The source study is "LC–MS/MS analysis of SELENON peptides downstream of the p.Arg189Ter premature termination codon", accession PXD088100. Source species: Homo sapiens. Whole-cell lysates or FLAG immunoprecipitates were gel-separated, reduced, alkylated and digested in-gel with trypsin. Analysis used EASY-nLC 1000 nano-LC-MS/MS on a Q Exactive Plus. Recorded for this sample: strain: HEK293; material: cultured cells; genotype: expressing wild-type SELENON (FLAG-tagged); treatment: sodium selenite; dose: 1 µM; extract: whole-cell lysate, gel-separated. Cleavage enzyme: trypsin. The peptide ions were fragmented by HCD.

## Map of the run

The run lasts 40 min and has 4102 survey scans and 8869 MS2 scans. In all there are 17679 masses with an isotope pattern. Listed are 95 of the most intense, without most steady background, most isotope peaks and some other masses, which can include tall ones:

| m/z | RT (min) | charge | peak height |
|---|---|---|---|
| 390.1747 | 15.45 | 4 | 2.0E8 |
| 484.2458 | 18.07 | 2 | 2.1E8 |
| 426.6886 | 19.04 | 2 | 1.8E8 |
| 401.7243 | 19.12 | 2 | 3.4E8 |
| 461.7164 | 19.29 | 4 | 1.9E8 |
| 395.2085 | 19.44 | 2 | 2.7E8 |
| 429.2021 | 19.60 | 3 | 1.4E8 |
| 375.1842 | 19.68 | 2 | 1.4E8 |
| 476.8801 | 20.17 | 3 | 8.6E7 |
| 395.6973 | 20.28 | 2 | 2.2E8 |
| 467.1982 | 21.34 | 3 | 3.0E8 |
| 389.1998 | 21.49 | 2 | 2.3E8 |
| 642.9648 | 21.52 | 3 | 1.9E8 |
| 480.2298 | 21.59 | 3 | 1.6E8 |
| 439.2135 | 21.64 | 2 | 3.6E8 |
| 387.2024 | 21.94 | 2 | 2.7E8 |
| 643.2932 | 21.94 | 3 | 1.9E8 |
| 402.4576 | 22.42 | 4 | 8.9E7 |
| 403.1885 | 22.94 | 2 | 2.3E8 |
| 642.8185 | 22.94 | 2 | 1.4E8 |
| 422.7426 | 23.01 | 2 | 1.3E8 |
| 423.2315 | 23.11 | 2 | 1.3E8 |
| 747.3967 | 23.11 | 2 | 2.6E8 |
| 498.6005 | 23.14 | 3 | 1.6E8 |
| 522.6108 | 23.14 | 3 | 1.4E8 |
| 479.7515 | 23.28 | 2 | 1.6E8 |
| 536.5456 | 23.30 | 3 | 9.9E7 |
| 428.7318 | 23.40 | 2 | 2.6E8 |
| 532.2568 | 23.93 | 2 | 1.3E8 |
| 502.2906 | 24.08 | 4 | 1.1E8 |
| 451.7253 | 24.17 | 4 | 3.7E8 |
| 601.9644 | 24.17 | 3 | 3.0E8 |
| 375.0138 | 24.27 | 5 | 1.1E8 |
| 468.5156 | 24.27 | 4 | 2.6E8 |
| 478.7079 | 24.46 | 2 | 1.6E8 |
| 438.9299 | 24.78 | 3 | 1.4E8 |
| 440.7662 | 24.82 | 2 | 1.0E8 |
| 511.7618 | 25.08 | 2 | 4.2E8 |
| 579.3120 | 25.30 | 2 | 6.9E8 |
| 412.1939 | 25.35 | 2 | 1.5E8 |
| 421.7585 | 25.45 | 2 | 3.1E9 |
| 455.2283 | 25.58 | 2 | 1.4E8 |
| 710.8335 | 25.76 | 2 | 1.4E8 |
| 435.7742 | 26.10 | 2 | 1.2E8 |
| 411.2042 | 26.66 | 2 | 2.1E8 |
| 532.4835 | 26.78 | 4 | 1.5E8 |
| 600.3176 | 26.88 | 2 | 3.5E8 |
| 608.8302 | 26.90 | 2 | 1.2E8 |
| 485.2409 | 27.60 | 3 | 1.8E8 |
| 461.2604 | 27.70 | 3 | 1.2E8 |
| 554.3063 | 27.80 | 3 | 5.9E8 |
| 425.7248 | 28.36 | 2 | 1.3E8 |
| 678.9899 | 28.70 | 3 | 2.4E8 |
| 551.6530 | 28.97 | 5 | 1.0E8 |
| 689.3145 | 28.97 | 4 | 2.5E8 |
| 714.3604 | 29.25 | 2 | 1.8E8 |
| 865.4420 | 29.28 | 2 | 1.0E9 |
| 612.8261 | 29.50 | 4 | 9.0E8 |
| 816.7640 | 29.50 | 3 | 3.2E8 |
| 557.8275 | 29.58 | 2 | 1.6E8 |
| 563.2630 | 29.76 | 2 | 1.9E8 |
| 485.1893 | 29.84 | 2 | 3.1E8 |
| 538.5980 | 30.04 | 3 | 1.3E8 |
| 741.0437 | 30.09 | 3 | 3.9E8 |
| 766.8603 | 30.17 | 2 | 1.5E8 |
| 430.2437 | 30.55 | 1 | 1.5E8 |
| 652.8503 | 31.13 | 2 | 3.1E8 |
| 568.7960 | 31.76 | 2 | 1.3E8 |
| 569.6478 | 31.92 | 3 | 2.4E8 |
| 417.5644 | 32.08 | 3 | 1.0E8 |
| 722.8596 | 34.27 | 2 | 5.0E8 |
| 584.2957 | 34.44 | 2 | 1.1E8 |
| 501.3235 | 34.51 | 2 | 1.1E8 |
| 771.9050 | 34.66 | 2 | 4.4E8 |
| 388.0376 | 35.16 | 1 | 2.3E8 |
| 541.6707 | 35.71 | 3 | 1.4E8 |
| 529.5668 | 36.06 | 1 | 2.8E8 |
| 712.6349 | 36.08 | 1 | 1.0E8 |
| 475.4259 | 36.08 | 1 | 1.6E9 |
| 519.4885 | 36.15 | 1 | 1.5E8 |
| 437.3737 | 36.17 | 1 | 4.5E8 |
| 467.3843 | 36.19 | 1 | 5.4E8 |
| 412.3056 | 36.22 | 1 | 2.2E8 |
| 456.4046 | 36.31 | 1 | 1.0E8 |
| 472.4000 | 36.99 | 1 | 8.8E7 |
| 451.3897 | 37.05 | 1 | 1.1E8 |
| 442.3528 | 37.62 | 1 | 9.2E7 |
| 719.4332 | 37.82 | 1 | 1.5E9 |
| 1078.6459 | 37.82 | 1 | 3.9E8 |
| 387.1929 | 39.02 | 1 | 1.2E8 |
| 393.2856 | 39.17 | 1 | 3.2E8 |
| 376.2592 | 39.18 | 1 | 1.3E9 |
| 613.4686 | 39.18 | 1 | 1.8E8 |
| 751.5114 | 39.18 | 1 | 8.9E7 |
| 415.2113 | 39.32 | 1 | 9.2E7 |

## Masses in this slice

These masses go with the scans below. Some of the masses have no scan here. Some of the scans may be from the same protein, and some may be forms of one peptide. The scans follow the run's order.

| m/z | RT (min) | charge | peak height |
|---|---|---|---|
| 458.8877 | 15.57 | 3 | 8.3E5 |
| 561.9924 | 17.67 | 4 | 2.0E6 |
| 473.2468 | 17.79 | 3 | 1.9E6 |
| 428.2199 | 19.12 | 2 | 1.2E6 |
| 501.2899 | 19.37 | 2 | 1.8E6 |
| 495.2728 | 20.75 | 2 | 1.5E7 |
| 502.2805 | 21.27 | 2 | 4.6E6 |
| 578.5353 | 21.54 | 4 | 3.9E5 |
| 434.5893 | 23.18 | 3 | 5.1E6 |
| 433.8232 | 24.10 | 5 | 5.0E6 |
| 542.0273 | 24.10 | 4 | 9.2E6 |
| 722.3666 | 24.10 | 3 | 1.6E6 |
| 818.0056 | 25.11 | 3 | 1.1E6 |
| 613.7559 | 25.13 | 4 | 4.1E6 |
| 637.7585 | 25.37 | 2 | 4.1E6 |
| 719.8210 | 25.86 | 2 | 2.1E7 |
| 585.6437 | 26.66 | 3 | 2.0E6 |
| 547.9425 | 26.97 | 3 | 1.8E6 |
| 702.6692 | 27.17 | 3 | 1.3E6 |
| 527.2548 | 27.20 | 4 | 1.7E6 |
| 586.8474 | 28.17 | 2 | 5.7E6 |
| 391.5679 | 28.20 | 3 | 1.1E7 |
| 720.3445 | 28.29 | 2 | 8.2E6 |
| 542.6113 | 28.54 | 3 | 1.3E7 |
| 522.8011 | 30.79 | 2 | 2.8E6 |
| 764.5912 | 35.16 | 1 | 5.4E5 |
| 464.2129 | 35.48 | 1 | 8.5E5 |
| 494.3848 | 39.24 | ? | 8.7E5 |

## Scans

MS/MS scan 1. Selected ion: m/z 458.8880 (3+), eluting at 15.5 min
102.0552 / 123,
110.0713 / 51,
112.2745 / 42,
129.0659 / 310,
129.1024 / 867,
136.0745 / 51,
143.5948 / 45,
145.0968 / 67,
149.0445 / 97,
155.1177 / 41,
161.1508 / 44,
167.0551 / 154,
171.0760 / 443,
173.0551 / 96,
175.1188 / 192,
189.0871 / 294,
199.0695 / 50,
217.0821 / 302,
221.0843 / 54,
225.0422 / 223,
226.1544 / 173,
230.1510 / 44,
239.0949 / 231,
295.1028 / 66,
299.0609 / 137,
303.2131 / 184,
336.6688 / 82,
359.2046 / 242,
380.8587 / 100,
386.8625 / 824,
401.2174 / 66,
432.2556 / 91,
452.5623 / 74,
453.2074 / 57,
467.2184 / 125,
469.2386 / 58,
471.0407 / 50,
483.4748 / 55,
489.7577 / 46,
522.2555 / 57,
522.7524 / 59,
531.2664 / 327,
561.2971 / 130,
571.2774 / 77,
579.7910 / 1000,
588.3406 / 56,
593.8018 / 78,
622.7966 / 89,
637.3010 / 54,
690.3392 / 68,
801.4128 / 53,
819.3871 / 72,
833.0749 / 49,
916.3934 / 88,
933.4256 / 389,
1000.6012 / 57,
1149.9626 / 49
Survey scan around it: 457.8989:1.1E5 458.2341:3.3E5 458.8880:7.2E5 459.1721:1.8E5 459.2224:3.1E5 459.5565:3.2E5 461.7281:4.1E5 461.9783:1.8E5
Leading candidate: TDPKNEEEEKR, probability 99%
Peak identities:
| m/z | ion |
|---|---|
| 175.1188 | y1 |
| 303.2131 | y2 |
| 432.2556 | y3 |
| 561.2971 | y4 |
| 690.3392 | y5 |
| 819.3871 | y6 |
| 933.4256 | y7 |
| 467.2184 | y7++ |
| 531.2664 | y8++ |
| 579.7910 | y9++ |
| 386.8625 | y9+++ |
| 637.3010 | y10++ |
| 217.0821 | b2 |
| 143.5948 | y2-NH3++ |
| 336.6688 | y5-H2O++ |
| 916.3934 | y7-NH3 |
| 522.2555 | y8-H2O++ |
| 522.7524 | y8-NH3++ |
| 571.2774 | y9-NH3++ |
| 199.0695 | b2-H2O |
| 189.0871 | a2 |
| 453.2074 | prec-NH3+++ |
| 226.1544 | internal PK |
| 469.2386 | internal PKNE |
| 102.0552 | imm. E |

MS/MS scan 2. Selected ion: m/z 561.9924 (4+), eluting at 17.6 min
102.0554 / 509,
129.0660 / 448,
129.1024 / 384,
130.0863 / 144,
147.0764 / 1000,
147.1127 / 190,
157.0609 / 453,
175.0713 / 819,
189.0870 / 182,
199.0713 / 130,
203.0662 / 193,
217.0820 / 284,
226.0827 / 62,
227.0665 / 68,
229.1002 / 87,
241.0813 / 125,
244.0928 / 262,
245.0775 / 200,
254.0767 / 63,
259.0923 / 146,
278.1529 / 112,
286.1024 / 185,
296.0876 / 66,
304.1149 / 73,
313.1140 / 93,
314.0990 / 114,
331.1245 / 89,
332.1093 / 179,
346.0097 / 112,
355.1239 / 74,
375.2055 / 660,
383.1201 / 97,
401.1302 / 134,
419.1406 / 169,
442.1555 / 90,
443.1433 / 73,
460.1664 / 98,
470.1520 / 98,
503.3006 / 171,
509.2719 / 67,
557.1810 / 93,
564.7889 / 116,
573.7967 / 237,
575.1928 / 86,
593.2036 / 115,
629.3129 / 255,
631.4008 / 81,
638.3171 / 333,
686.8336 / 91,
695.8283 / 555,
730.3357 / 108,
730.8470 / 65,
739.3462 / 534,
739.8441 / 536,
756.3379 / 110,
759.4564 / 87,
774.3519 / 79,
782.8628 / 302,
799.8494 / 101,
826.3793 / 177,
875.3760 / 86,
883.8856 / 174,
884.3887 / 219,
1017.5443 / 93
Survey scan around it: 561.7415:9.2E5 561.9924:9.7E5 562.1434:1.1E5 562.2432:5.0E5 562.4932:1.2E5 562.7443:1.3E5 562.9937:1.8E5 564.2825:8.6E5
Leading candidate: no peptide assigned

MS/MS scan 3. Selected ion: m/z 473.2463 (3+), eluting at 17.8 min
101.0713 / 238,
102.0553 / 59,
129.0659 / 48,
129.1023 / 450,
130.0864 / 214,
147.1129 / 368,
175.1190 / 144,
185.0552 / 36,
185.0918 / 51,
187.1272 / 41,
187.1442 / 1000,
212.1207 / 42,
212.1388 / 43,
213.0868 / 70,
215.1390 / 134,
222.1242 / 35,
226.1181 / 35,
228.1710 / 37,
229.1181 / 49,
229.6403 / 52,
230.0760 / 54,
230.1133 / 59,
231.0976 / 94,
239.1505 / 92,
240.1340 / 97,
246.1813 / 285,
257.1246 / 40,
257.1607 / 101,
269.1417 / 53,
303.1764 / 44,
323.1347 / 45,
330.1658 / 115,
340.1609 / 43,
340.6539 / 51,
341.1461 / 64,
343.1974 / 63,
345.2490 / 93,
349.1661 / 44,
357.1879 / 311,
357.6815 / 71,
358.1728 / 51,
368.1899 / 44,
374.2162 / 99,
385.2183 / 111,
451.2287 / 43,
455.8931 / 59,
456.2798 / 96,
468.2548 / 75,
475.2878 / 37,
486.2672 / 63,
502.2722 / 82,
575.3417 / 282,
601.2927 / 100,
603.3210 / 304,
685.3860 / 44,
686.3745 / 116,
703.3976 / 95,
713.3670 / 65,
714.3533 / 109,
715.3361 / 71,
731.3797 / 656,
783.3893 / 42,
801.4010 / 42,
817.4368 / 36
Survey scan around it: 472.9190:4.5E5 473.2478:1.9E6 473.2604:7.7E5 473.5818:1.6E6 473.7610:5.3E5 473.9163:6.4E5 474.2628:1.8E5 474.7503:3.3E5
Leading candidate: KQQTN(deam)NQTEVVK, probability 90%; alternatively KQQTNN(deam)QTEVVK, probability 10%
Peak identities under the best match:
| m/z | ion |
|---|---|
| 147.1129 | y1 |
| 246.1813 | y2 |
| 345.2490 | y3 |
| 575.3417 | y5 |
| 703.3976 | y6 |
| 817.4368 | y7 |
| 257.1607 | b2 |
| 385.2183 | b3 |
| 486.2672 | b4 |
| 601.2927 | b5 |
| 715.3361 | b6 |
| 358.1728 | b6++ |
| 129.1023 | y1-H2O |
| 130.0864 | y1-NH3 |
| 228.1710 | y2-H2O |
| 456.2798 | y4-H2O |
| 685.3860 | y6-H2O |
| 686.3745 | y6-NH3 |
| 343.1974 | y6-H2O++ |
| 239.1505 | b2-H2O |
| 240.1340 | b2-NH3 |
| 368.1899 | b3-NH3 |
| 468.2548 | b4-H2O |
| 349.1661 | b6-H2O++ |
| 330.1658 | internal TEV |
| 101.0713 | imm. Q |
| 102.0553 | imm. E |

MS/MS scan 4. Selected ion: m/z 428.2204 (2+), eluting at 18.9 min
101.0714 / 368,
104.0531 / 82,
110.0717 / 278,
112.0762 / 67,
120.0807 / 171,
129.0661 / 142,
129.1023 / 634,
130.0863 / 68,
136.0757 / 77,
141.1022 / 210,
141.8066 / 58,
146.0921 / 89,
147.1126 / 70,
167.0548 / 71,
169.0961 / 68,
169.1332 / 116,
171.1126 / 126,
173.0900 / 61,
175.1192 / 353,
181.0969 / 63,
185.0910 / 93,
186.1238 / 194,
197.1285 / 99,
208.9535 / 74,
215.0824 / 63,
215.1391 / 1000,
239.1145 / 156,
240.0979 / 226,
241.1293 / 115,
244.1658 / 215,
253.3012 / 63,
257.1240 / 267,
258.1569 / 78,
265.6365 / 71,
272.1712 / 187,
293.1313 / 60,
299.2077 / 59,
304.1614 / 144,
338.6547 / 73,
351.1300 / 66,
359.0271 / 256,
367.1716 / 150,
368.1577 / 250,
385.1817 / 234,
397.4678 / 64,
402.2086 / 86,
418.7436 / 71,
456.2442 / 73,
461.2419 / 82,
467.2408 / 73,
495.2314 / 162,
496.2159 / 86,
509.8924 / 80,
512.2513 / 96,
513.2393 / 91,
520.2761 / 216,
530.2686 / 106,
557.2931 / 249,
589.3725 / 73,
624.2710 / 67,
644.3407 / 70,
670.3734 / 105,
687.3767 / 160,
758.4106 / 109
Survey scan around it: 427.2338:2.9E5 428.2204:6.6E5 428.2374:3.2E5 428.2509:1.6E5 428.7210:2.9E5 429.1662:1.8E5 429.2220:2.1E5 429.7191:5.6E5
Leading candidate: QQQQQPV, probability 95%
Peak identities:
| m/z | ion |
|---|---|
| 215.1391 | y2 |
| 257.1240 | b2 |
| 385.1817 | b3 |
| 513.2393 | b4 |
| 197.1285 | y2-H2O |
| 239.1145 | b2-H2O |
| 240.0979 | b2-NH3 |
| 367.1716 | b3-H2O |
| 368.1577 | b3-NH3 |
| 495.2314 | b4-H2O |
| 496.2159 | b4-NH3 |
| 624.2710 | b5-NH3 |
| 101.0714 | a1 |

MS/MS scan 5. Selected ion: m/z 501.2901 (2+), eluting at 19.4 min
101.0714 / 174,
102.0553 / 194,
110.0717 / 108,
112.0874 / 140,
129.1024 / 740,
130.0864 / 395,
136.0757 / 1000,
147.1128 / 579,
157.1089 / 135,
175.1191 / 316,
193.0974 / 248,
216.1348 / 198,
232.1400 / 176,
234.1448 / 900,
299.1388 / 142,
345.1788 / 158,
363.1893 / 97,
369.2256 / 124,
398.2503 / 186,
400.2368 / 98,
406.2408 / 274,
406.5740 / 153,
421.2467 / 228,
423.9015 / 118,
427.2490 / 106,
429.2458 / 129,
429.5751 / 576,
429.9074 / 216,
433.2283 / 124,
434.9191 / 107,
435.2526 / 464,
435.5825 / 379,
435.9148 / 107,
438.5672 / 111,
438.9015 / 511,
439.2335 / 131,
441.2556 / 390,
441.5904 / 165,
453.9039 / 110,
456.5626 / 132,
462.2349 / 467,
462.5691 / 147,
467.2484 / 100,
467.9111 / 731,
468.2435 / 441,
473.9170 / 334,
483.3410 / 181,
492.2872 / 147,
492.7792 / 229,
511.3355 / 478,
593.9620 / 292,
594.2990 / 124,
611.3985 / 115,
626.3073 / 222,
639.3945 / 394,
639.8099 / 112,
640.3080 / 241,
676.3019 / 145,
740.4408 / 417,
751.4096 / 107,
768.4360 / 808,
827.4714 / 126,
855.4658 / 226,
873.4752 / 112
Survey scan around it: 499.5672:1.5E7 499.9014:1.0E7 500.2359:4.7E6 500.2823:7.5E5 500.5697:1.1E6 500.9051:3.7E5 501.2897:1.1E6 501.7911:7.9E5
Leading candidate: RQLIQESK, probability 99%
Peak identities:
| m/z | ion |
|---|---|
| 147.1128 | y1 |
| 234.1448 | y2 |
| 363.1893 | y3 |
| 398.2503 | b3 |
| 511.3355 | b4 |
| 639.3945 | b5 |
| 768.4360 | b6 |
| 855.4658 | b7 |
| 129.1024 | y1-H2O |
| 130.0864 | y1-NH3 |
| 216.1348 | y2-H2O |
| 345.1788 | y3-H2O |
| 751.4096 | b6-NH3 |
| 483.3410 | a4 |
| 611.3985 | a5 |
| 740.4408 | a6 |
| 827.4714 | a7 |
| 492.2872 | prec-H2O++ |
| 492.7792 | prec-NH3++ |
| 101.0714 | imm. Q |
| 102.0553 | imm. E |
| 112.0874 | imm. R-NH3 |

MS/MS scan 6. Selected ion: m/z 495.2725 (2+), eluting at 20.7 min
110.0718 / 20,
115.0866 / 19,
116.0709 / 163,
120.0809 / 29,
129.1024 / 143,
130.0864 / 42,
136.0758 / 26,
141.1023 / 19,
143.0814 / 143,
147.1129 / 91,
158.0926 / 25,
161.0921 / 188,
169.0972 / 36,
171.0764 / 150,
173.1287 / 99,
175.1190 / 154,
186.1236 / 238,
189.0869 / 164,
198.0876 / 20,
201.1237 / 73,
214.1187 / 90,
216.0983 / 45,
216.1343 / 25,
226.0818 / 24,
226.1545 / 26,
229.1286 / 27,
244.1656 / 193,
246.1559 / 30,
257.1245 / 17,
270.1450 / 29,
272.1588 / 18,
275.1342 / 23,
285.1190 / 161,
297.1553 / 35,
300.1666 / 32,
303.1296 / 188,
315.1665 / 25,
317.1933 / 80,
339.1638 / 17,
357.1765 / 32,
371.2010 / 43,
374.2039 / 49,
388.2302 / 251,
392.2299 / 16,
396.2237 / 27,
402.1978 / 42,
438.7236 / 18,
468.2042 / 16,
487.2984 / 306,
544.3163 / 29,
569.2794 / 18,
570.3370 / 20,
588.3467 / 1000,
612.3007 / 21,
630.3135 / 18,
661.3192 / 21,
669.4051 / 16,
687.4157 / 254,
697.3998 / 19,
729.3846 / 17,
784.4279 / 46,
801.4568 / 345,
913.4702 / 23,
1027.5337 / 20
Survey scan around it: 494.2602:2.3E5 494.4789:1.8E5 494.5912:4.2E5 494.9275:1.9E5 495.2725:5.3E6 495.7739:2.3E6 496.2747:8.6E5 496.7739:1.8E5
Leading candidate: STNVTVAAAR, probability 99%
Peak identities:
| m/z | ion |
|---|---|
| 175.1190 | y1 |
| 246.1559 | y2 |
| 317.1933 | y3 |
| 388.2302 | y4 |
| 487.2984 | y5 |
| 588.3467 | y6 |
| 687.4157 | y7 |
| 801.4568 | y8 |
| 189.0869 | b2 |
| 303.1296 | b3 |
| 402.1978 | b4 |
| 158.0926 | y1-NH3 |
| 229.1286 | y2-NH3 |
| 300.1666 | y3-NH3 |
| 371.2010 | y4-NH3 |
| 570.3370 | y6-H2O |
| 669.4051 | y7-H2O |
| 784.4279 | y8-NH3 |
| 392.2299 | y8-H2O++ |
| 171.0764 | b2-H2O |
| 285.1190 | b3-H2O |
| 161.0921 | a2 |
| 275.1342 | a3 |
| 374.2039 | a4 |
| 115.0866 | internal AA-CO |
| 143.0814 | internal AA |
| 173.1287 | internal VT-CO |
| 186.1236 | internal NV-CO |
| 198.0876 | internal TN-H2O |
| 201.1237 | internal VT |
| 214.1187 | internal NV |
| 216.0983 | internal TN |
| 272.1588 | internal TVA |
| 297.1553 | internal TNV-H2O |
| 315.1665 | internal TNV |

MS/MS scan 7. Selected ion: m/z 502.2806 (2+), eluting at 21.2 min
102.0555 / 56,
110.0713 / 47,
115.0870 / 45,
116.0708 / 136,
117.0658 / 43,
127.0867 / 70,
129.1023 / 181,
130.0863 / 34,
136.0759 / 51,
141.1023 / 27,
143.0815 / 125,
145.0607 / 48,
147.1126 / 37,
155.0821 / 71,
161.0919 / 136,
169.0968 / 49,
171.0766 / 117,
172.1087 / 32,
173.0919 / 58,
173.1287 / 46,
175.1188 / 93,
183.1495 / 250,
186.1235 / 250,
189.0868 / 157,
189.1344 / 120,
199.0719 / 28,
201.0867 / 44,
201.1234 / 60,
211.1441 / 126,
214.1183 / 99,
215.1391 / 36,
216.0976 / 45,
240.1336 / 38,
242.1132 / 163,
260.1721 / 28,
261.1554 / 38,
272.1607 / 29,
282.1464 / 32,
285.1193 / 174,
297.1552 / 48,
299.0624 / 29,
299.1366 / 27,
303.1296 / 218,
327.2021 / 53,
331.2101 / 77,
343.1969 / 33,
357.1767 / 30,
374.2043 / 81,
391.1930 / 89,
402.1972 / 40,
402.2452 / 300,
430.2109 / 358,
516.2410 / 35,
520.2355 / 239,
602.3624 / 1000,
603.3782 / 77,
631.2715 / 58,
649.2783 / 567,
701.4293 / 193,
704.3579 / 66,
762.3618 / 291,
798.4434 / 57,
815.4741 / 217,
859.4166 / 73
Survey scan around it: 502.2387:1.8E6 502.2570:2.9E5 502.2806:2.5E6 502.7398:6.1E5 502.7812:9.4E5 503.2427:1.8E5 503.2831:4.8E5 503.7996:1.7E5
Against scan 6, this peptide measures about 14.02 Da heavier. Shared peaks include scan 6's b2, b3 and b4. Shifted by that mass: scan 6's y1 to 189.1344, y2 to 260.1721, y3 to 331.2101, y4 to 402.2452, y6 to 602.3624.
Leading candidate: STNVTVAAAR(me), probability 90%
Peak identities:
| m/z | ion |
|---|---|
| 189.1344 | y1 |
| 260.1721 | y2 |
| 331.2101 | y3 |
| 402.2452 | y4 |
| 602.3624 | y6 |
| 701.4293 | y7 |
| 815.4741 | y8 |
| 189.0868 | b2 |
| 303.1296 | b3 |
| 402.1972 | b4 |
| 172.1087 | y1-NH3 |
| 798.4434 | y8-NH3 |
| 171.0766 | b2-H2O |
| 285.1193 | b3-H2O |
| 161.0919 | a2 |
| 374.2043 | a4 |
| 214.1183 | internal AAA |
| 272.1607 | internal TVA |
| 343.1969 | internal TVAA |

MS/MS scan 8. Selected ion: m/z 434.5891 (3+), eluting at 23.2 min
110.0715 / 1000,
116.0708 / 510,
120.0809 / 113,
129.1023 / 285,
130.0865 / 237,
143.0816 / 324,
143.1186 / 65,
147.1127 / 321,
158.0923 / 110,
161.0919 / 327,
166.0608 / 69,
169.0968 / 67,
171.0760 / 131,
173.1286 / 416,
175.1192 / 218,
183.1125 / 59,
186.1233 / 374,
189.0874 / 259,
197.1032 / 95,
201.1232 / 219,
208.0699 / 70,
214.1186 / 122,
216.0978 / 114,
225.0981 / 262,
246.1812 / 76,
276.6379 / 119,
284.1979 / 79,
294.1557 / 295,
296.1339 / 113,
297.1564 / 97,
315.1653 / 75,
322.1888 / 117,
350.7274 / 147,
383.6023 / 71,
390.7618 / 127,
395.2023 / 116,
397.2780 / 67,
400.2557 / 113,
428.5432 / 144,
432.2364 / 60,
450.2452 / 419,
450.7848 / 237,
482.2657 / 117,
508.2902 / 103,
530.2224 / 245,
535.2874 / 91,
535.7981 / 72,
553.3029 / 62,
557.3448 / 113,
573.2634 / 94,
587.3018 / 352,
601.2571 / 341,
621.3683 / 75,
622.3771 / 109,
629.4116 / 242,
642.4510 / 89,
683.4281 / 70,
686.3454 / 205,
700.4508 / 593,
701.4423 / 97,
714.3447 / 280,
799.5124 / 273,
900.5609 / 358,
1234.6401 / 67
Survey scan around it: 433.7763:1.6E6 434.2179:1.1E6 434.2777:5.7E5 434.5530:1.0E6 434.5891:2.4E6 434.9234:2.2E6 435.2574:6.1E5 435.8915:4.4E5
Against scan 7, this peptide measures about 298.20 Da heavier. Shared peaks include scan 7's b2. Shifted by that mass: that scan's y3 to 629.4116 (y6 here), y4 to 700.4508 (y7 here), y6 to 900.5609 (y9 here).
Leading candidate: STNVTVAAAR(me)GIK, probability 85%
Peak identities:
| m/z | ion |
|---|---|
| 147.1127 | y1 |
| 629.4116 | y6 |
| 700.4508 | y7 |
| 350.7274 | y7++ |
| 799.5124 | y8 |
| 400.2557 | y8++ |
| 900.5609 | y9 |
| 450.7848 | y9++ |
| 557.3448 | y11++ |
| 189.0874 | b2 |
| 129.1023 | y1-H2O |
| 130.0865 | y1-NH3 |
| 683.4281 | y7-NH3 |
| 171.0760 | b2-H2O |
| 161.0919 | a2 |
| 214.1186 | internal AAA |
| 297.1564 | internal TNV-H2O |
| 315.1653 | internal TNV |

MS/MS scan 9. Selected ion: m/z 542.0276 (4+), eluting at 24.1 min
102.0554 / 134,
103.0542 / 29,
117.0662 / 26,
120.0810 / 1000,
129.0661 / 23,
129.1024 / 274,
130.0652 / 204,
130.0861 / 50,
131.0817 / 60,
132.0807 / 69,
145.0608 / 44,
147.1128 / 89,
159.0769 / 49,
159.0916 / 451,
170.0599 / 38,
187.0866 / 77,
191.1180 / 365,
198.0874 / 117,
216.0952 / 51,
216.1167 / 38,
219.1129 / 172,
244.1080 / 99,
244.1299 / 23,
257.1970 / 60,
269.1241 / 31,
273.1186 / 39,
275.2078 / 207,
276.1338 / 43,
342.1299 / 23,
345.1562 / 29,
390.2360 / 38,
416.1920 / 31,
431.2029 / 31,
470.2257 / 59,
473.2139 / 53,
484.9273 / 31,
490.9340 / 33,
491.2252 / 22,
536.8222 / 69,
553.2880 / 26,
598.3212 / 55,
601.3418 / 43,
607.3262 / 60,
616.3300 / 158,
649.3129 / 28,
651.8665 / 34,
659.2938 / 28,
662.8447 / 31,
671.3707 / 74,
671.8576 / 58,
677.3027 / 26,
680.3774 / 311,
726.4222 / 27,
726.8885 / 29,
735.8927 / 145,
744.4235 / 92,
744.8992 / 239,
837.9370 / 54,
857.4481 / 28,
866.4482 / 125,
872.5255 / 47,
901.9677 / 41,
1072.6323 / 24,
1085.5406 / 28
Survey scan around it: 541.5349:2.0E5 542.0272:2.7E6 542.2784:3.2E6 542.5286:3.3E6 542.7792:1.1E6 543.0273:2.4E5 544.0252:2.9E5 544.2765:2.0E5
Leading candidate: FAGSAGWEGTESLKKPEDKK, probability 99%
Peak identities:
| m/z | ion |
|---|---|
| 147.1128 | y1 |
| 275.2078 | y2 |
| 390.2360 | y3 |
| 616.3300 | y5 |
| 744.4235 | y6 |
| 872.5255 | y7 |
| 1072.6323 | y9 |
| 536.8222 | y9++ |
| 601.3418 | y10++ |
| 651.8665 | y11++ |
| 680.3774 | y12++ |
| 744.8992 | y13++ |
| 837.9370 | y14++ |
| 866.4482 | y15++ |
| 901.9677 | y16++ |
| 219.1129 | b2 |
| 276.1338 | b3 |
| 491.2252 | b6 |
| 677.3027 | b7 |
| 129.1024 | y1-H2O |
| 130.0861 | y1-NH3 |
| 257.1970 | y2-H2O |
| 598.3212 | y5-H2O |
| 671.3707 | y12-H2O++ |
| 671.8576 | y12-NH3++ |
| 735.8927 | y13-H2O++ |
| 857.4481 | y15-H2O++ |
| 345.1562 | b4-H2O |
| 416.1920 | b5-H2O |
| 473.2139 | b6-H2O |
| 659.2938 | b7-H2O |
| 191.1180 | a2 |
| 649.3129 | a7 |
| 117.0662 | internal GS-CO |
| 129.0661 | internal AG |
| 131.0817 | internal SA-CO |
| 145.0608 | internal GS |
| 159.0769 | internal SA |
| 244.1080 | internal GW |
| 244.1299 | internal DK |
| 273.1186 | internal GSAG |
| 342.1299 | internal PED |
| 470.2257 | internal KPED |
| 102.0554 | imm. E |
| 120.0810 | imm. F |
| 159.0916 | imm. W |

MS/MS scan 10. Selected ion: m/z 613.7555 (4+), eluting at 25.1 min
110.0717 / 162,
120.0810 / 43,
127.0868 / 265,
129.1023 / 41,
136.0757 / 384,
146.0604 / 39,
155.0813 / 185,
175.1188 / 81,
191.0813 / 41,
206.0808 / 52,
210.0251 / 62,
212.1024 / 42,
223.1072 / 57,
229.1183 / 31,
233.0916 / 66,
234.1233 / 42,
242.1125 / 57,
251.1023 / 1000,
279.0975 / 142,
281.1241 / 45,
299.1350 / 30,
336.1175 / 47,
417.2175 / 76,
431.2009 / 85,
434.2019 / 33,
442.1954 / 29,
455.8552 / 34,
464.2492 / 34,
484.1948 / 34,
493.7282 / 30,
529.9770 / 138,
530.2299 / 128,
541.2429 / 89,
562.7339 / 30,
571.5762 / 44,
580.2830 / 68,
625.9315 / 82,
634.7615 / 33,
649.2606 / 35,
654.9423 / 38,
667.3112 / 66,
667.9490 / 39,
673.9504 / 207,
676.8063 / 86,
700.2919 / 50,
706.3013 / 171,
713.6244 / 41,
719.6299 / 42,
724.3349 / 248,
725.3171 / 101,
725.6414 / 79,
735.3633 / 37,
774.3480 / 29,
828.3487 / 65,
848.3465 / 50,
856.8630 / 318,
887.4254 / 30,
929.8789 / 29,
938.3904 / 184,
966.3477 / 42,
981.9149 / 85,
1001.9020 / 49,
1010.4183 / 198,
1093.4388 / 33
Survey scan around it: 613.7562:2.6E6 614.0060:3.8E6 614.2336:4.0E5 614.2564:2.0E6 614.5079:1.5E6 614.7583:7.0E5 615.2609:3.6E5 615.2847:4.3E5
Leading candidate: DYGPGSYGGMDRDYGHGSYGGQR, probability 99%
Peak identities:
| m/z | ion |
|---|---|
| 175.1188 | y1 |
| 417.2175 | y4 |
| 580.2830 | y5 |
| 667.3112 | y6 |
| 724.3349 | y7 |
| 431.2009 | y8++ |
| 541.2429 | y10++ |
| 676.8063 | y12++ |
| 828.3487 | y15++ |
| 856.8630 | y16++ |
| 571.5762 | y16+++ |
| 938.3904 | y17++ |
| 625.9315 | y17+++ |
| 981.9149 | y18++ |
| 654.9423 | y18+++ |
| 1010.4183 | y19++ |
| 673.9504 | y19+++ |
| 706.3013 | y20+++ |
| 529.9770 | y20++++ |
| 279.0975 | b2 |
| 336.1175 | b3 |
| 848.3465 | y16-NH3++ |
| 929.8789 | y17-NH3++ |
| 1001.9020 | y19-NH3++ |
| 251.1023 | a2 |
| 127.0868 | internal GP-CO |
| 155.0813 | internal GP |
| 212.1024 | internal GPG |
| 242.1125 | internal PGS |
| 299.1350 | internal GPGS |
| 110.0717 | imm. H |
| 136.0757 | imm. Y |
| 530.2299 | y20++++ M+1 |

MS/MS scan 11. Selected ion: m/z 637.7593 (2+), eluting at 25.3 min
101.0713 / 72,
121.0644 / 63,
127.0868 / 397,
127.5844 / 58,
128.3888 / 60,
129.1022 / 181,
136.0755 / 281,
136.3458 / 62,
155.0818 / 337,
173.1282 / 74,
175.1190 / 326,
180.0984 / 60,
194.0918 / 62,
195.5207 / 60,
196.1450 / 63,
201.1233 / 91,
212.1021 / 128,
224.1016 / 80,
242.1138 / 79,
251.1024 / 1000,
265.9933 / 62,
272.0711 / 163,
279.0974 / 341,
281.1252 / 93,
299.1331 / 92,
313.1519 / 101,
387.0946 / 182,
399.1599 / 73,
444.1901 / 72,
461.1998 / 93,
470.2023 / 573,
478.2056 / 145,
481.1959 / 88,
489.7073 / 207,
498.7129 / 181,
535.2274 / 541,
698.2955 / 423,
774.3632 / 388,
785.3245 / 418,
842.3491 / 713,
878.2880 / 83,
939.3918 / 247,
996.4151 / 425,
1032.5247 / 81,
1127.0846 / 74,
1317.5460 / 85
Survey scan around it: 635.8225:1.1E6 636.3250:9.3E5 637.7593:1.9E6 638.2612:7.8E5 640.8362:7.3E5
Leading candidate: DYGPGSYGGMDR, probability 99%
Peak identities:
| m/z | ion |
|---|---|
| 175.1190 | y1 |
| 478.2056 | y4 |
| 535.2274 | y5 |
| 698.2955 | y6 |
| 785.3245 | y7 |
| 842.3491 | y8 |
| 939.3918 | y9 |
| 470.2023 | y9++ |
| 996.4151 | y10 |
| 498.7129 | y10++ |
| 279.0974 | b2 |
| 461.1998 | y9-H2O++ |
| 489.7073 | y10-H2O++ |
| 251.1024 | a2 |
| 127.0868 | internal GP-CO |
| 155.0818 | internal GP |
| 212.1021 | internal GPG |
| 224.1016 | internal PGS-H2O |
| 242.1138 | internal PGS |
| 299.1331 | internal GPGS |
| 136.0755 | imm. Y |

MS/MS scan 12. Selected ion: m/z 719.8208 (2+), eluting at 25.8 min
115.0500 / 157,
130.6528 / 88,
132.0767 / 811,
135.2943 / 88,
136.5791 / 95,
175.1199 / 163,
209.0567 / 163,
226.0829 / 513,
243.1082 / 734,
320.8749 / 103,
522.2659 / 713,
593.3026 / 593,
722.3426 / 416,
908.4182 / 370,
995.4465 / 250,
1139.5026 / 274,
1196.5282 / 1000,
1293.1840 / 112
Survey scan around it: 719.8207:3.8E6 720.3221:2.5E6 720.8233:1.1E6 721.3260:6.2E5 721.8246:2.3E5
Leading candidate: NQGGSSWEAPYSR, probability 99%
Peak identities:
| m/z | ion |
|---|---|
| 175.1199 | y1 |
| 522.2659 | y4 |
| 593.3026 | y5 |
| 722.3426 | y6 |
| 908.4182 | y7 |
| 995.4465 | y8 |
| 1139.5026 | y10 |
| 1196.5282 | y11 |
| 243.1082 | b2 |
| 226.0829 | b2-NH3 |
| 115.0500 | internal GG |

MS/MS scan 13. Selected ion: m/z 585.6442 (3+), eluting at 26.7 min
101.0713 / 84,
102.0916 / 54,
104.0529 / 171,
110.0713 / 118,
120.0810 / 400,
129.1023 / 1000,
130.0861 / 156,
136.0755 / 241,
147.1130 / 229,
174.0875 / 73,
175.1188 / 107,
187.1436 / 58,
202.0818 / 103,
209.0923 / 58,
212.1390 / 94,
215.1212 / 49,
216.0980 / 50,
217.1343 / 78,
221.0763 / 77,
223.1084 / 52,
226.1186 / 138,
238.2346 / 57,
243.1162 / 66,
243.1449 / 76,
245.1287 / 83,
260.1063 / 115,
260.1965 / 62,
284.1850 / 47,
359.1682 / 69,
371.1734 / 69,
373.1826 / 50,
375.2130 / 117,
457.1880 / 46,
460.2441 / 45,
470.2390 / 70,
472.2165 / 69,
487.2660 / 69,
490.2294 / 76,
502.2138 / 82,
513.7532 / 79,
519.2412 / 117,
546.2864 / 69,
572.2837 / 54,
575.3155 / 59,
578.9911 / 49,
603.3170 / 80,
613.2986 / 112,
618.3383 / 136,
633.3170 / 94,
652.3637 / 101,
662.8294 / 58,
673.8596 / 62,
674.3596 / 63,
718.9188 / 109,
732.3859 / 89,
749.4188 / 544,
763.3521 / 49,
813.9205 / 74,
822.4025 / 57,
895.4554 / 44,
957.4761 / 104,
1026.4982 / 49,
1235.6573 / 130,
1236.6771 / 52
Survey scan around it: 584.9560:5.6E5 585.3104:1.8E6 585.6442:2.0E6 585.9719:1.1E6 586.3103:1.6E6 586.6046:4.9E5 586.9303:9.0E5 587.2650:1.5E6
Leading candidate: KMMQPFNKPSGTFIK as its M+1 isotope, probability 90%
Peak identities:
| m/z | ion |
|---|---|
| 147.1130 | y1 |
| 260.1965 | y2 |
| 652.3637 | y6 |
| 749.4188 | y7 |
| 375.2130 | y7++ |
| 1235.6573 | y11 |
| 618.3383 | y11++ |
| 519.2412 | b4 |
| 763.3521 | b6 |
| 129.1023 | y1-H2O |
| 130.0861 | y1-NH3 |
| 732.3859 | y7-NH3 |
| 673.8596 | y12-NH3++ |
| 243.1162 | b2-NH3 |
| 502.2138 | b4-NH3 |
| 373.1826 | b6-H2O++ |
| 359.1682 | internal PFN |
| 487.2660 | internal PFNK |
| 490.2294 | internal PSGTF |
| 603.3170 | internal PSGTFI |
| 101.0713 | imm. Q |
| 104.0529 | imm. M |
| 120.0810 | imm. F |
| 674.3596 | y12-NH3++ M+1 |

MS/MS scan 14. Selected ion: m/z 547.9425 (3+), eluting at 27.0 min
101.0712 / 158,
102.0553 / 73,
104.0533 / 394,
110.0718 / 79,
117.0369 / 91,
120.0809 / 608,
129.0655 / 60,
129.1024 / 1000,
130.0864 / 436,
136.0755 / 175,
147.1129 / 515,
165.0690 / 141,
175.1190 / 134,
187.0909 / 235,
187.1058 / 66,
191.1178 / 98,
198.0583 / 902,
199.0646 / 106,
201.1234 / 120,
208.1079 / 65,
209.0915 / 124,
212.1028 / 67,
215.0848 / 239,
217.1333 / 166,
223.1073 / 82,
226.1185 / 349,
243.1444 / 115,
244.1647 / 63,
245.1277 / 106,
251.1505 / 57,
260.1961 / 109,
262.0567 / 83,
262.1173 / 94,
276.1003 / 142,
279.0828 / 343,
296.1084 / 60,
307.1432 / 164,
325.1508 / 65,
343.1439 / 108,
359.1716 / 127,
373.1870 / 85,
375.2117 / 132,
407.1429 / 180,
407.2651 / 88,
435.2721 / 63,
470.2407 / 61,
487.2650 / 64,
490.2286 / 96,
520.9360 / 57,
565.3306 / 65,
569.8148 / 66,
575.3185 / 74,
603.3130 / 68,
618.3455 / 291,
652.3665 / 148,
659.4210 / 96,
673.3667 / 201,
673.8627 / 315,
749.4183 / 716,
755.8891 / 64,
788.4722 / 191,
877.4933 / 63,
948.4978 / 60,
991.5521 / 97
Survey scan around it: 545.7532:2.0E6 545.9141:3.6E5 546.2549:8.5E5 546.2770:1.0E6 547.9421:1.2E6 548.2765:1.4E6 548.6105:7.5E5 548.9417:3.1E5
Leading candidate: MM(ox)QPFNKPSGTFIK, probability 95%
Peak identities:
| m/z | ion |
|---|---|
| 147.1129 | y1 |
| 260.1961 | y2 |
| 407.2651 | y3 |
| 565.3306 | y5 |
| 652.3665 | y6 |
| 749.4183 | y7 |
| 375.2117 | y7++ |
| 991.5521 | y9 |
| 569.8148 | y10++ |
| 618.3455 | y11++ |
| 755.8891 | y13++ |
| 279.0828 | b2 |
| 407.1429 | b3 |
| 129.1024 | y1-H2O |
| 130.0864 | y1-NH3 |
| 673.3667 | y12-H2O++ |
| 673.8627 | y12-NH3++ |
| 215.0848 | b2-CH4SO |
| 343.1439 | b3-CH4SO |
| 217.1333 | internal PF-CO |
| 226.1185 | internal QP |
| 243.1444 | internal NK |
| 245.1277 | internal PF |
| 262.1173 | internal FN |
| 276.1003 | internal M(ox)Q |
| 359.1716 | internal PFN |
| 373.1870 | internal QPF |
| 487.2650 | internal PFNK |
| 490.2286 | internal PSGTF |
| 603.3130 | internal PSGTFI |
| 101.0712 | imm. Q |
| 104.0533 | imm. M |
| 120.0809 | imm. F |

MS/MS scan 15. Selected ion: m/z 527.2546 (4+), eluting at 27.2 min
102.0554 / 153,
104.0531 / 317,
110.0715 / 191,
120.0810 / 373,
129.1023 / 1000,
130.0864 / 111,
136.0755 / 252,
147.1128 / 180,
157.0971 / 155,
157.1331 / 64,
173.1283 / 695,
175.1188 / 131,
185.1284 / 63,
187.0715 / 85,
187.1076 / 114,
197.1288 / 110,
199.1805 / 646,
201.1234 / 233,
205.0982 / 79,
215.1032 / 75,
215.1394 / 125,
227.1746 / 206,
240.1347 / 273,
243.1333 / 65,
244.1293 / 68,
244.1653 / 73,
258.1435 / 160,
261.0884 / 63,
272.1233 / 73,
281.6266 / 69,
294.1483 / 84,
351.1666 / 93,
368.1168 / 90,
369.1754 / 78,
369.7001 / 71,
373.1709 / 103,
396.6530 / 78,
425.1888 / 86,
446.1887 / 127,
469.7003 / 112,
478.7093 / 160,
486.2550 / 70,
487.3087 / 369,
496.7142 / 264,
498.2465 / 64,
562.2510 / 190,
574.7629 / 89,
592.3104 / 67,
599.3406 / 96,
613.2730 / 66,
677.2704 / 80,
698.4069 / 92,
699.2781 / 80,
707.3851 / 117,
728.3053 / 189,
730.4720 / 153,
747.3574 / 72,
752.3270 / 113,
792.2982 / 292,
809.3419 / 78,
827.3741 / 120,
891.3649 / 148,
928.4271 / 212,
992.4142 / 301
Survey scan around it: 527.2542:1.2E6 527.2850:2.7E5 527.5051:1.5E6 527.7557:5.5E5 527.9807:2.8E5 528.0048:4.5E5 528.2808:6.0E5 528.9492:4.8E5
Leading candidate: IIEKDVMEGVTVDDHMM(ox)K, probability 90%; alternatively IIEKDVMEGVTVDDHM(ox)MK, probability 10%
Peak identities under the best match:
| m/z | ion |
|---|---|
| 147.1128 | y1 |
| 294.1483 | y2 |
| 425.1888 | y3 |
| 562.2510 | y4 |
| 281.6266 | y4++ |
| 677.2704 | y5 |
| 792.2982 | y6 |
| 396.6530 | y6++ |
| 891.3649 | y7 |
| 446.1887 | y7++ |
| 992.4142 | y8 |
| 496.7142 | y8++ |
| 574.7629 | y10++ |
| 227.1746 | b2 |
| 599.3406 | b5 |
| 698.4069 | b6 |
| 129.1023 | y1-H2O |
| 130.0864 | y1-NH3 |
| 498.2465 | y4-CH4SO |
| 613.2730 | y5-CH4SO |
| 728.3053 | y6-CH4SO |
| 827.3741 | y7-CH4SO |
| 199.1805 | a2 |
| 240.1347 | internal GVT-H2O |
| 258.1435 | internal GVT |
| 368.1168 | internal DDH |
| 373.1709 | internal EKD |
| 486.2550 | internal IEKD |
| 102.0554 | imm. E |
| 104.0531 | imm. M |
| 110.0715 | imm. H |

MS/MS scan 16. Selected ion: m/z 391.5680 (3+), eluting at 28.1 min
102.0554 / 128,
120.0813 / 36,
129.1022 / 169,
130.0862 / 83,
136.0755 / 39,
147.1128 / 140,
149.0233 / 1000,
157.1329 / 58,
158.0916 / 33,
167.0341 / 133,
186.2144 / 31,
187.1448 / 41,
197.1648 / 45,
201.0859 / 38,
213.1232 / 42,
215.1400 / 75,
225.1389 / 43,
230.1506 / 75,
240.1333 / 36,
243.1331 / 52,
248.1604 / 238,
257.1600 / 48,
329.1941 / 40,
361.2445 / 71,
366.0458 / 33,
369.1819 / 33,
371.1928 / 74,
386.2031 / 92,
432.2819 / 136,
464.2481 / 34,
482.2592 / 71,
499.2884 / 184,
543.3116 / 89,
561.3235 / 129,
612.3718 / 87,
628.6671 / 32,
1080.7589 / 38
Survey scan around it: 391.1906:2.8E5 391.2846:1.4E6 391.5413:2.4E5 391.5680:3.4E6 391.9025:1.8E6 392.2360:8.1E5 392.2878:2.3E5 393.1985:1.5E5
Leading candidate: KQELLEALTK, probability 99%
Peak identities:
| m/z | ion |
|---|---|
| 147.1128 | y1 |
| 248.1604 | y2 |
| 361.2445 | y3 |
| 432.2819 | y4 |
| 561.3235 | y5 |
| 257.1600 | b2 |
| 386.2031 | b3 |
| 499.2884 | b4 |
| 612.3718 | b5 |
| 129.1022 | y1-H2O |
| 130.0862 | y1-NH3 |
| 230.1506 | y2-H2O |
| 543.3116 | y5-H2O |
| 329.1941 | y6-NH3++ |
| 240.1333 | b2-NH3 |
| 482.2592 | b4-NH3 |
| 187.1448 | internal LT-CO |
| 201.0859 | internal EA |
| 215.1400 | internal LT |
| 243.1331 | internal EL |
| 371.1928 | internal QEL |
| 102.0554 | imm. E |

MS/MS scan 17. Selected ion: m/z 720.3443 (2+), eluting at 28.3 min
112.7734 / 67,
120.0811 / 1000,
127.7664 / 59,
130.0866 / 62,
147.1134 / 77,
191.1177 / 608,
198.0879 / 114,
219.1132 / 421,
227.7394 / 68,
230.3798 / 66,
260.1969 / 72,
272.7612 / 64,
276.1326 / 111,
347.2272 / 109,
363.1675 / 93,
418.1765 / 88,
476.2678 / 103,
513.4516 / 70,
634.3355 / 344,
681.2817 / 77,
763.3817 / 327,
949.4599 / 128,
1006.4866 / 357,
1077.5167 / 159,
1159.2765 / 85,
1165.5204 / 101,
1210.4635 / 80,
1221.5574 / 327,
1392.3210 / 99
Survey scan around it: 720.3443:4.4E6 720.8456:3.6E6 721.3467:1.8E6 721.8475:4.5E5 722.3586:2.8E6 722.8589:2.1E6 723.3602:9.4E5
Relative to scan 9, the neutral mass is about 725.41 Da lighter. Recurring here: that scan's b2, b3 and y1. Moved by the same mass: scan 9's y9 to 347.2272 (y3 here).
Leading candidate: FAGSAGWEGTESLK, probability 99%
Peak identities:
| m/z | ion |
|---|---|
| 147.1134 | y1 |
| 260.1969 | y2 |
| 347.2272 | y3 |
| 476.2678 | y4 |
| 634.3355 | y6 |
| 763.3817 | y7 |
| 949.4599 | y8 |
| 1006.4866 | y9 |
| 1077.5167 | y10 |
| 1221.5574 | y12 |
| 219.1132 | b2 |
| 276.1326 | b3 |
| 363.1675 | b4 |
| 130.0866 | y1-NH3 |
| 191.1177 | a2 |
| 120.0811 | imm. F |

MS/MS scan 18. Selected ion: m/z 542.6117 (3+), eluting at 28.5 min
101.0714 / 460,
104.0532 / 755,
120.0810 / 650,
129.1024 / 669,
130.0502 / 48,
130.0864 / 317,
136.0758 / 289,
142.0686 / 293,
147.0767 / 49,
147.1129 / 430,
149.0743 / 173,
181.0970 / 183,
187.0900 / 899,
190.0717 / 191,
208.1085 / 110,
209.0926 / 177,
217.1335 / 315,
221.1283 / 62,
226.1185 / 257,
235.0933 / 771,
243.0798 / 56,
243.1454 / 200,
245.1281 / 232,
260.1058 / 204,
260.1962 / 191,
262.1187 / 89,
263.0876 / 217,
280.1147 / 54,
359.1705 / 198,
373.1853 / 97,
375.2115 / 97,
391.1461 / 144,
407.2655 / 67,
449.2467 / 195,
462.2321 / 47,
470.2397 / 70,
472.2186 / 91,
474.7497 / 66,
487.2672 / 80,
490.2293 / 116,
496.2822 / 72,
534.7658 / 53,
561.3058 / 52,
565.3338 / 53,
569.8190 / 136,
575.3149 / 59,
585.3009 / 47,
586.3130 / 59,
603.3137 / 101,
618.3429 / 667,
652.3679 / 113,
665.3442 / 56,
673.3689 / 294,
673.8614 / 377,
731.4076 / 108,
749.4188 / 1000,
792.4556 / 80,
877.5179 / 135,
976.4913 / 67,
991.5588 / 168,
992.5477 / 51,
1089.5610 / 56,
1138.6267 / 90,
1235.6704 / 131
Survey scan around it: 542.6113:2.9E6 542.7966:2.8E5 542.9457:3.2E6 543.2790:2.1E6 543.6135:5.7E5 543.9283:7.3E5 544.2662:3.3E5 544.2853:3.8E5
Against scan 14, this peptide measures about 15.99 Da lighter. Shared peaks include that scan's y3, y5, y6, y7, y7++, y9, y10++ and y11++. Shifted by that mass: that scan's b2 to 263.0876, b3 to 391.1461.
Leading candidate: MMQPFNKPSGTFIK, probability 99%
Peak identities:
| m/z | ion |
|---|---|
| 147.1129 | y1 |
| 260.1962 | y2 |
| 407.2655 | y3 |
| 565.3338 | y5 |
| 652.3679 | y6 |
| 749.4188 | y7 |
| 375.2115 | y7++ |
| 877.5179 | y8 |
| 991.5588 | y9 |
| 496.2822 | y9++ |
| 1138.6267 | y10 |
| 569.8190 | y10++ |
| 1235.6704 | y11 |
| 618.3429 | y11++ |
| 263.0876 | b2 |
| 391.1461 | b3 |
| 129.1024 | y1-H2O |
| 130.0864 | y1-NH3 |
| 731.4076 | y7-H2O |
| 561.3058 | y10-NH3++ |
| 673.3689 | y12-H2O++ |
| 673.8614 | y12-NH3++ |
| 235.0933 | a2 |
| 217.1335 | internal PF-CO |
| 226.1185 | internal QP |
| 243.1454 | internal NK |
| 245.1281 | internal PF |
| 260.1058 | internal MQ |
| 262.1187 | internal FN |
| 359.1705 | internal PFN |
| 373.1853 | internal QPF |
| 487.2672 | internal PFNK |
| 490.2293 | internal PSGTF |
| 603.3137 | internal PSGTFI |
| 101.0714 | imm. Q |
| 104.0532 | imm. M |
| 120.0810 | imm. F |

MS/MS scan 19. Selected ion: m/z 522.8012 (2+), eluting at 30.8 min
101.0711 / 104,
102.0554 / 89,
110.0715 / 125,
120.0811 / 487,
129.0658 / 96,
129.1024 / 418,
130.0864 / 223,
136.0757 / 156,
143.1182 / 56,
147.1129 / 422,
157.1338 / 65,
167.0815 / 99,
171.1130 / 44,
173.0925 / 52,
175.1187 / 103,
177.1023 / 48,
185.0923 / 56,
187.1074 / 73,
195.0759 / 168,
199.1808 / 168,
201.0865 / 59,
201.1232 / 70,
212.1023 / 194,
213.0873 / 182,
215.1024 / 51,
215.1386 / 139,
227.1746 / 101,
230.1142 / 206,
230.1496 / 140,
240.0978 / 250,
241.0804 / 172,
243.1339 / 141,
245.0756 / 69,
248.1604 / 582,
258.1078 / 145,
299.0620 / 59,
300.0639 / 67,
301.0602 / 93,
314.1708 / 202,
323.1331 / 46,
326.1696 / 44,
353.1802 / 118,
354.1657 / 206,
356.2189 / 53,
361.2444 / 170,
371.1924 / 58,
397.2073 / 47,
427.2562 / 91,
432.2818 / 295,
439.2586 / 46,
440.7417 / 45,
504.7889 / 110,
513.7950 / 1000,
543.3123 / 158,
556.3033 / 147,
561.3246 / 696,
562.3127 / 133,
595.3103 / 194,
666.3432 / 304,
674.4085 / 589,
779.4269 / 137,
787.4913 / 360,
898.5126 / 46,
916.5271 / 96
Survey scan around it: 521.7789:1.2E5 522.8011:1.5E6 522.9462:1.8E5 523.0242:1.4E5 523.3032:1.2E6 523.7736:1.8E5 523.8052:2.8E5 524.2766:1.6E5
Relative to scan 16, this peptide measures about 128.09 Da lighter. Recurring here: that scan's y1, y2, y3, y4 and y5. Shifted by that mass: scan 16's b3 to 258.1078 (b2 here), b4 to 371.1924 (b3 here).
Leading candidate: QELLEALTK, probability 99%
Peak identities:
| m/z | ion |
|---|---|
| 147.1129 | y1 |
| 248.1604 | y2 |
| 361.2444 | y3 |
| 432.2818 | y4 |
| 561.3246 | y5 |
| 674.4085 | y6 |
| 787.4913 | y7 |
| 916.5271 | y8 |
| 258.1078 | b2 |
| 371.1924 | b3 |
| 129.1024 | y1-H2O |
| 130.0864 | y1-NH3 |
| 230.1496 | y2-H2O |
| 543.3123 | y5-H2O |
| 240.0978 | b2-H2O |
| 241.0804 | b2-NH3 |
| 353.1802 | b3-H2O |
| 354.1657 | b3-NH3 |
| 595.3103 | b5-H2O |
| 666.3432 | b6-H2O |
| 779.4269 | b7-H2O |
| 101.0711 | a1 |
| 230.1142 | a2 |
| 513.7950 | prec-H2O++ |
| 173.0925 | internal EA-CO |
| 199.1808 | internal LL-CO |
| 201.0865 | internal EA |
| 215.1386 | internal LT |
| 227.1746 | internal LL |
| 243.1339 | internal EL |
| 314.1708 | internal LEA |
| 356.2189 | internal ELL |
| 427.2562 | internal LLEA |
| 102.0554 | imm. E |

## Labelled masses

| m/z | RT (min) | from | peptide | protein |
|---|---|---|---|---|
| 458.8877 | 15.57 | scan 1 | TDPKNEEEEKR | ZNF326 |
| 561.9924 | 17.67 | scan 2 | not assigned | - |
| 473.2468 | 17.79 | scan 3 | KQQTN(deam)NQTEVVK (site uncertain) | ZNF326 |
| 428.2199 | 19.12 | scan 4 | QQQQQPV | POLR1G |
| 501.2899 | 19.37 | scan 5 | RQLIQESK | IK |
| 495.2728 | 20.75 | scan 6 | STNVTVAAAR | ZNF326 |
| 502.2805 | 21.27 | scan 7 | STNVTVAAAR(me) | ZNF326 |
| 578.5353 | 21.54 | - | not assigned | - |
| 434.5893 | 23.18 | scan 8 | STNVTVAAAR(me)GIK | ZNF326 |
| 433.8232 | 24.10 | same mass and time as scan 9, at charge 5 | FAGSAGWEGTESLKKPEDKK | IK |
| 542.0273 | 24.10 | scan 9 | FAGSAGWEGTESLKKPEDKK | IK |
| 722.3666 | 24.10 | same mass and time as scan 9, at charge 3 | FAGSAGWEGTESLKKPEDKK | IK |
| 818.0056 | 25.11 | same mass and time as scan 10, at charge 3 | DYGPGSYGGMDRDYGHGSYGGQR | ZNF326 |
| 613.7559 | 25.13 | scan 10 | DYGPGSYGGMDRDYGHGSYGGQR | ZNF326 |
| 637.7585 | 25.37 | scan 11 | DYGPGSYGGMDR | ZNF326 |
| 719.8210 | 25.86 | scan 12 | NQGGSSWEAPYSR | ZNF326 |
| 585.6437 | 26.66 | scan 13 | KMMQPFNKPSGTFIK as its M+1 isotope | ZNF326 |
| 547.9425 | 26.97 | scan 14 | MM(ox)QPFNKPSGTFIK | ZNF326 |
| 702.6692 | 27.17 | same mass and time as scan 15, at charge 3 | IIEKDVMEGVTVDDHMM(ox)K (site uncertain) | ZNF326 |
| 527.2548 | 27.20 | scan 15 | IIEKDVMEGVTVDDHMM(ox)K (site uncertain) | ZNF326 |
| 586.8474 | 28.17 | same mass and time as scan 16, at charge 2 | KQELLEALTK | XRCC6 |
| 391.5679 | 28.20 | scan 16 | KQELLEALTK | XRCC6 |
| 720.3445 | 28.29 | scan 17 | FAGSAGWEGTESLK | IK |
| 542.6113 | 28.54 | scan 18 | MMQPFNKPSGTFIK | ZNF326 |
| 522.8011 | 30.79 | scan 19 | QELLEALTK | XRCC6 |
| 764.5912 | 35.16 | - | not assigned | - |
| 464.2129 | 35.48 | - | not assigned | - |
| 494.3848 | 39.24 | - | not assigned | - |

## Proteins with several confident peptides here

- Scans 1, 3, 6, 7, 8, 10, 11, 12, 13, 14, 15 and 18: 10 peptides of DBIRD complex subunit ZNF326 (ZNF326, Q5BKZ1). These scans cover residues 25-47, 126-138, 226-238, 240-254, 274-284 and 372-401 of its 582 residues.
- Scans 5, 9 and 17: 3 peptides of Protein Red (IK, Q13123). These scans cover residues 144-151 and 414-433 of its 557 residues.
- Scans 16 and 19: 2 peptides of X-ray repair cross-complementing protein 6 (XRCC6, P12956). These scans cover residues 596-605 of its 609 residues.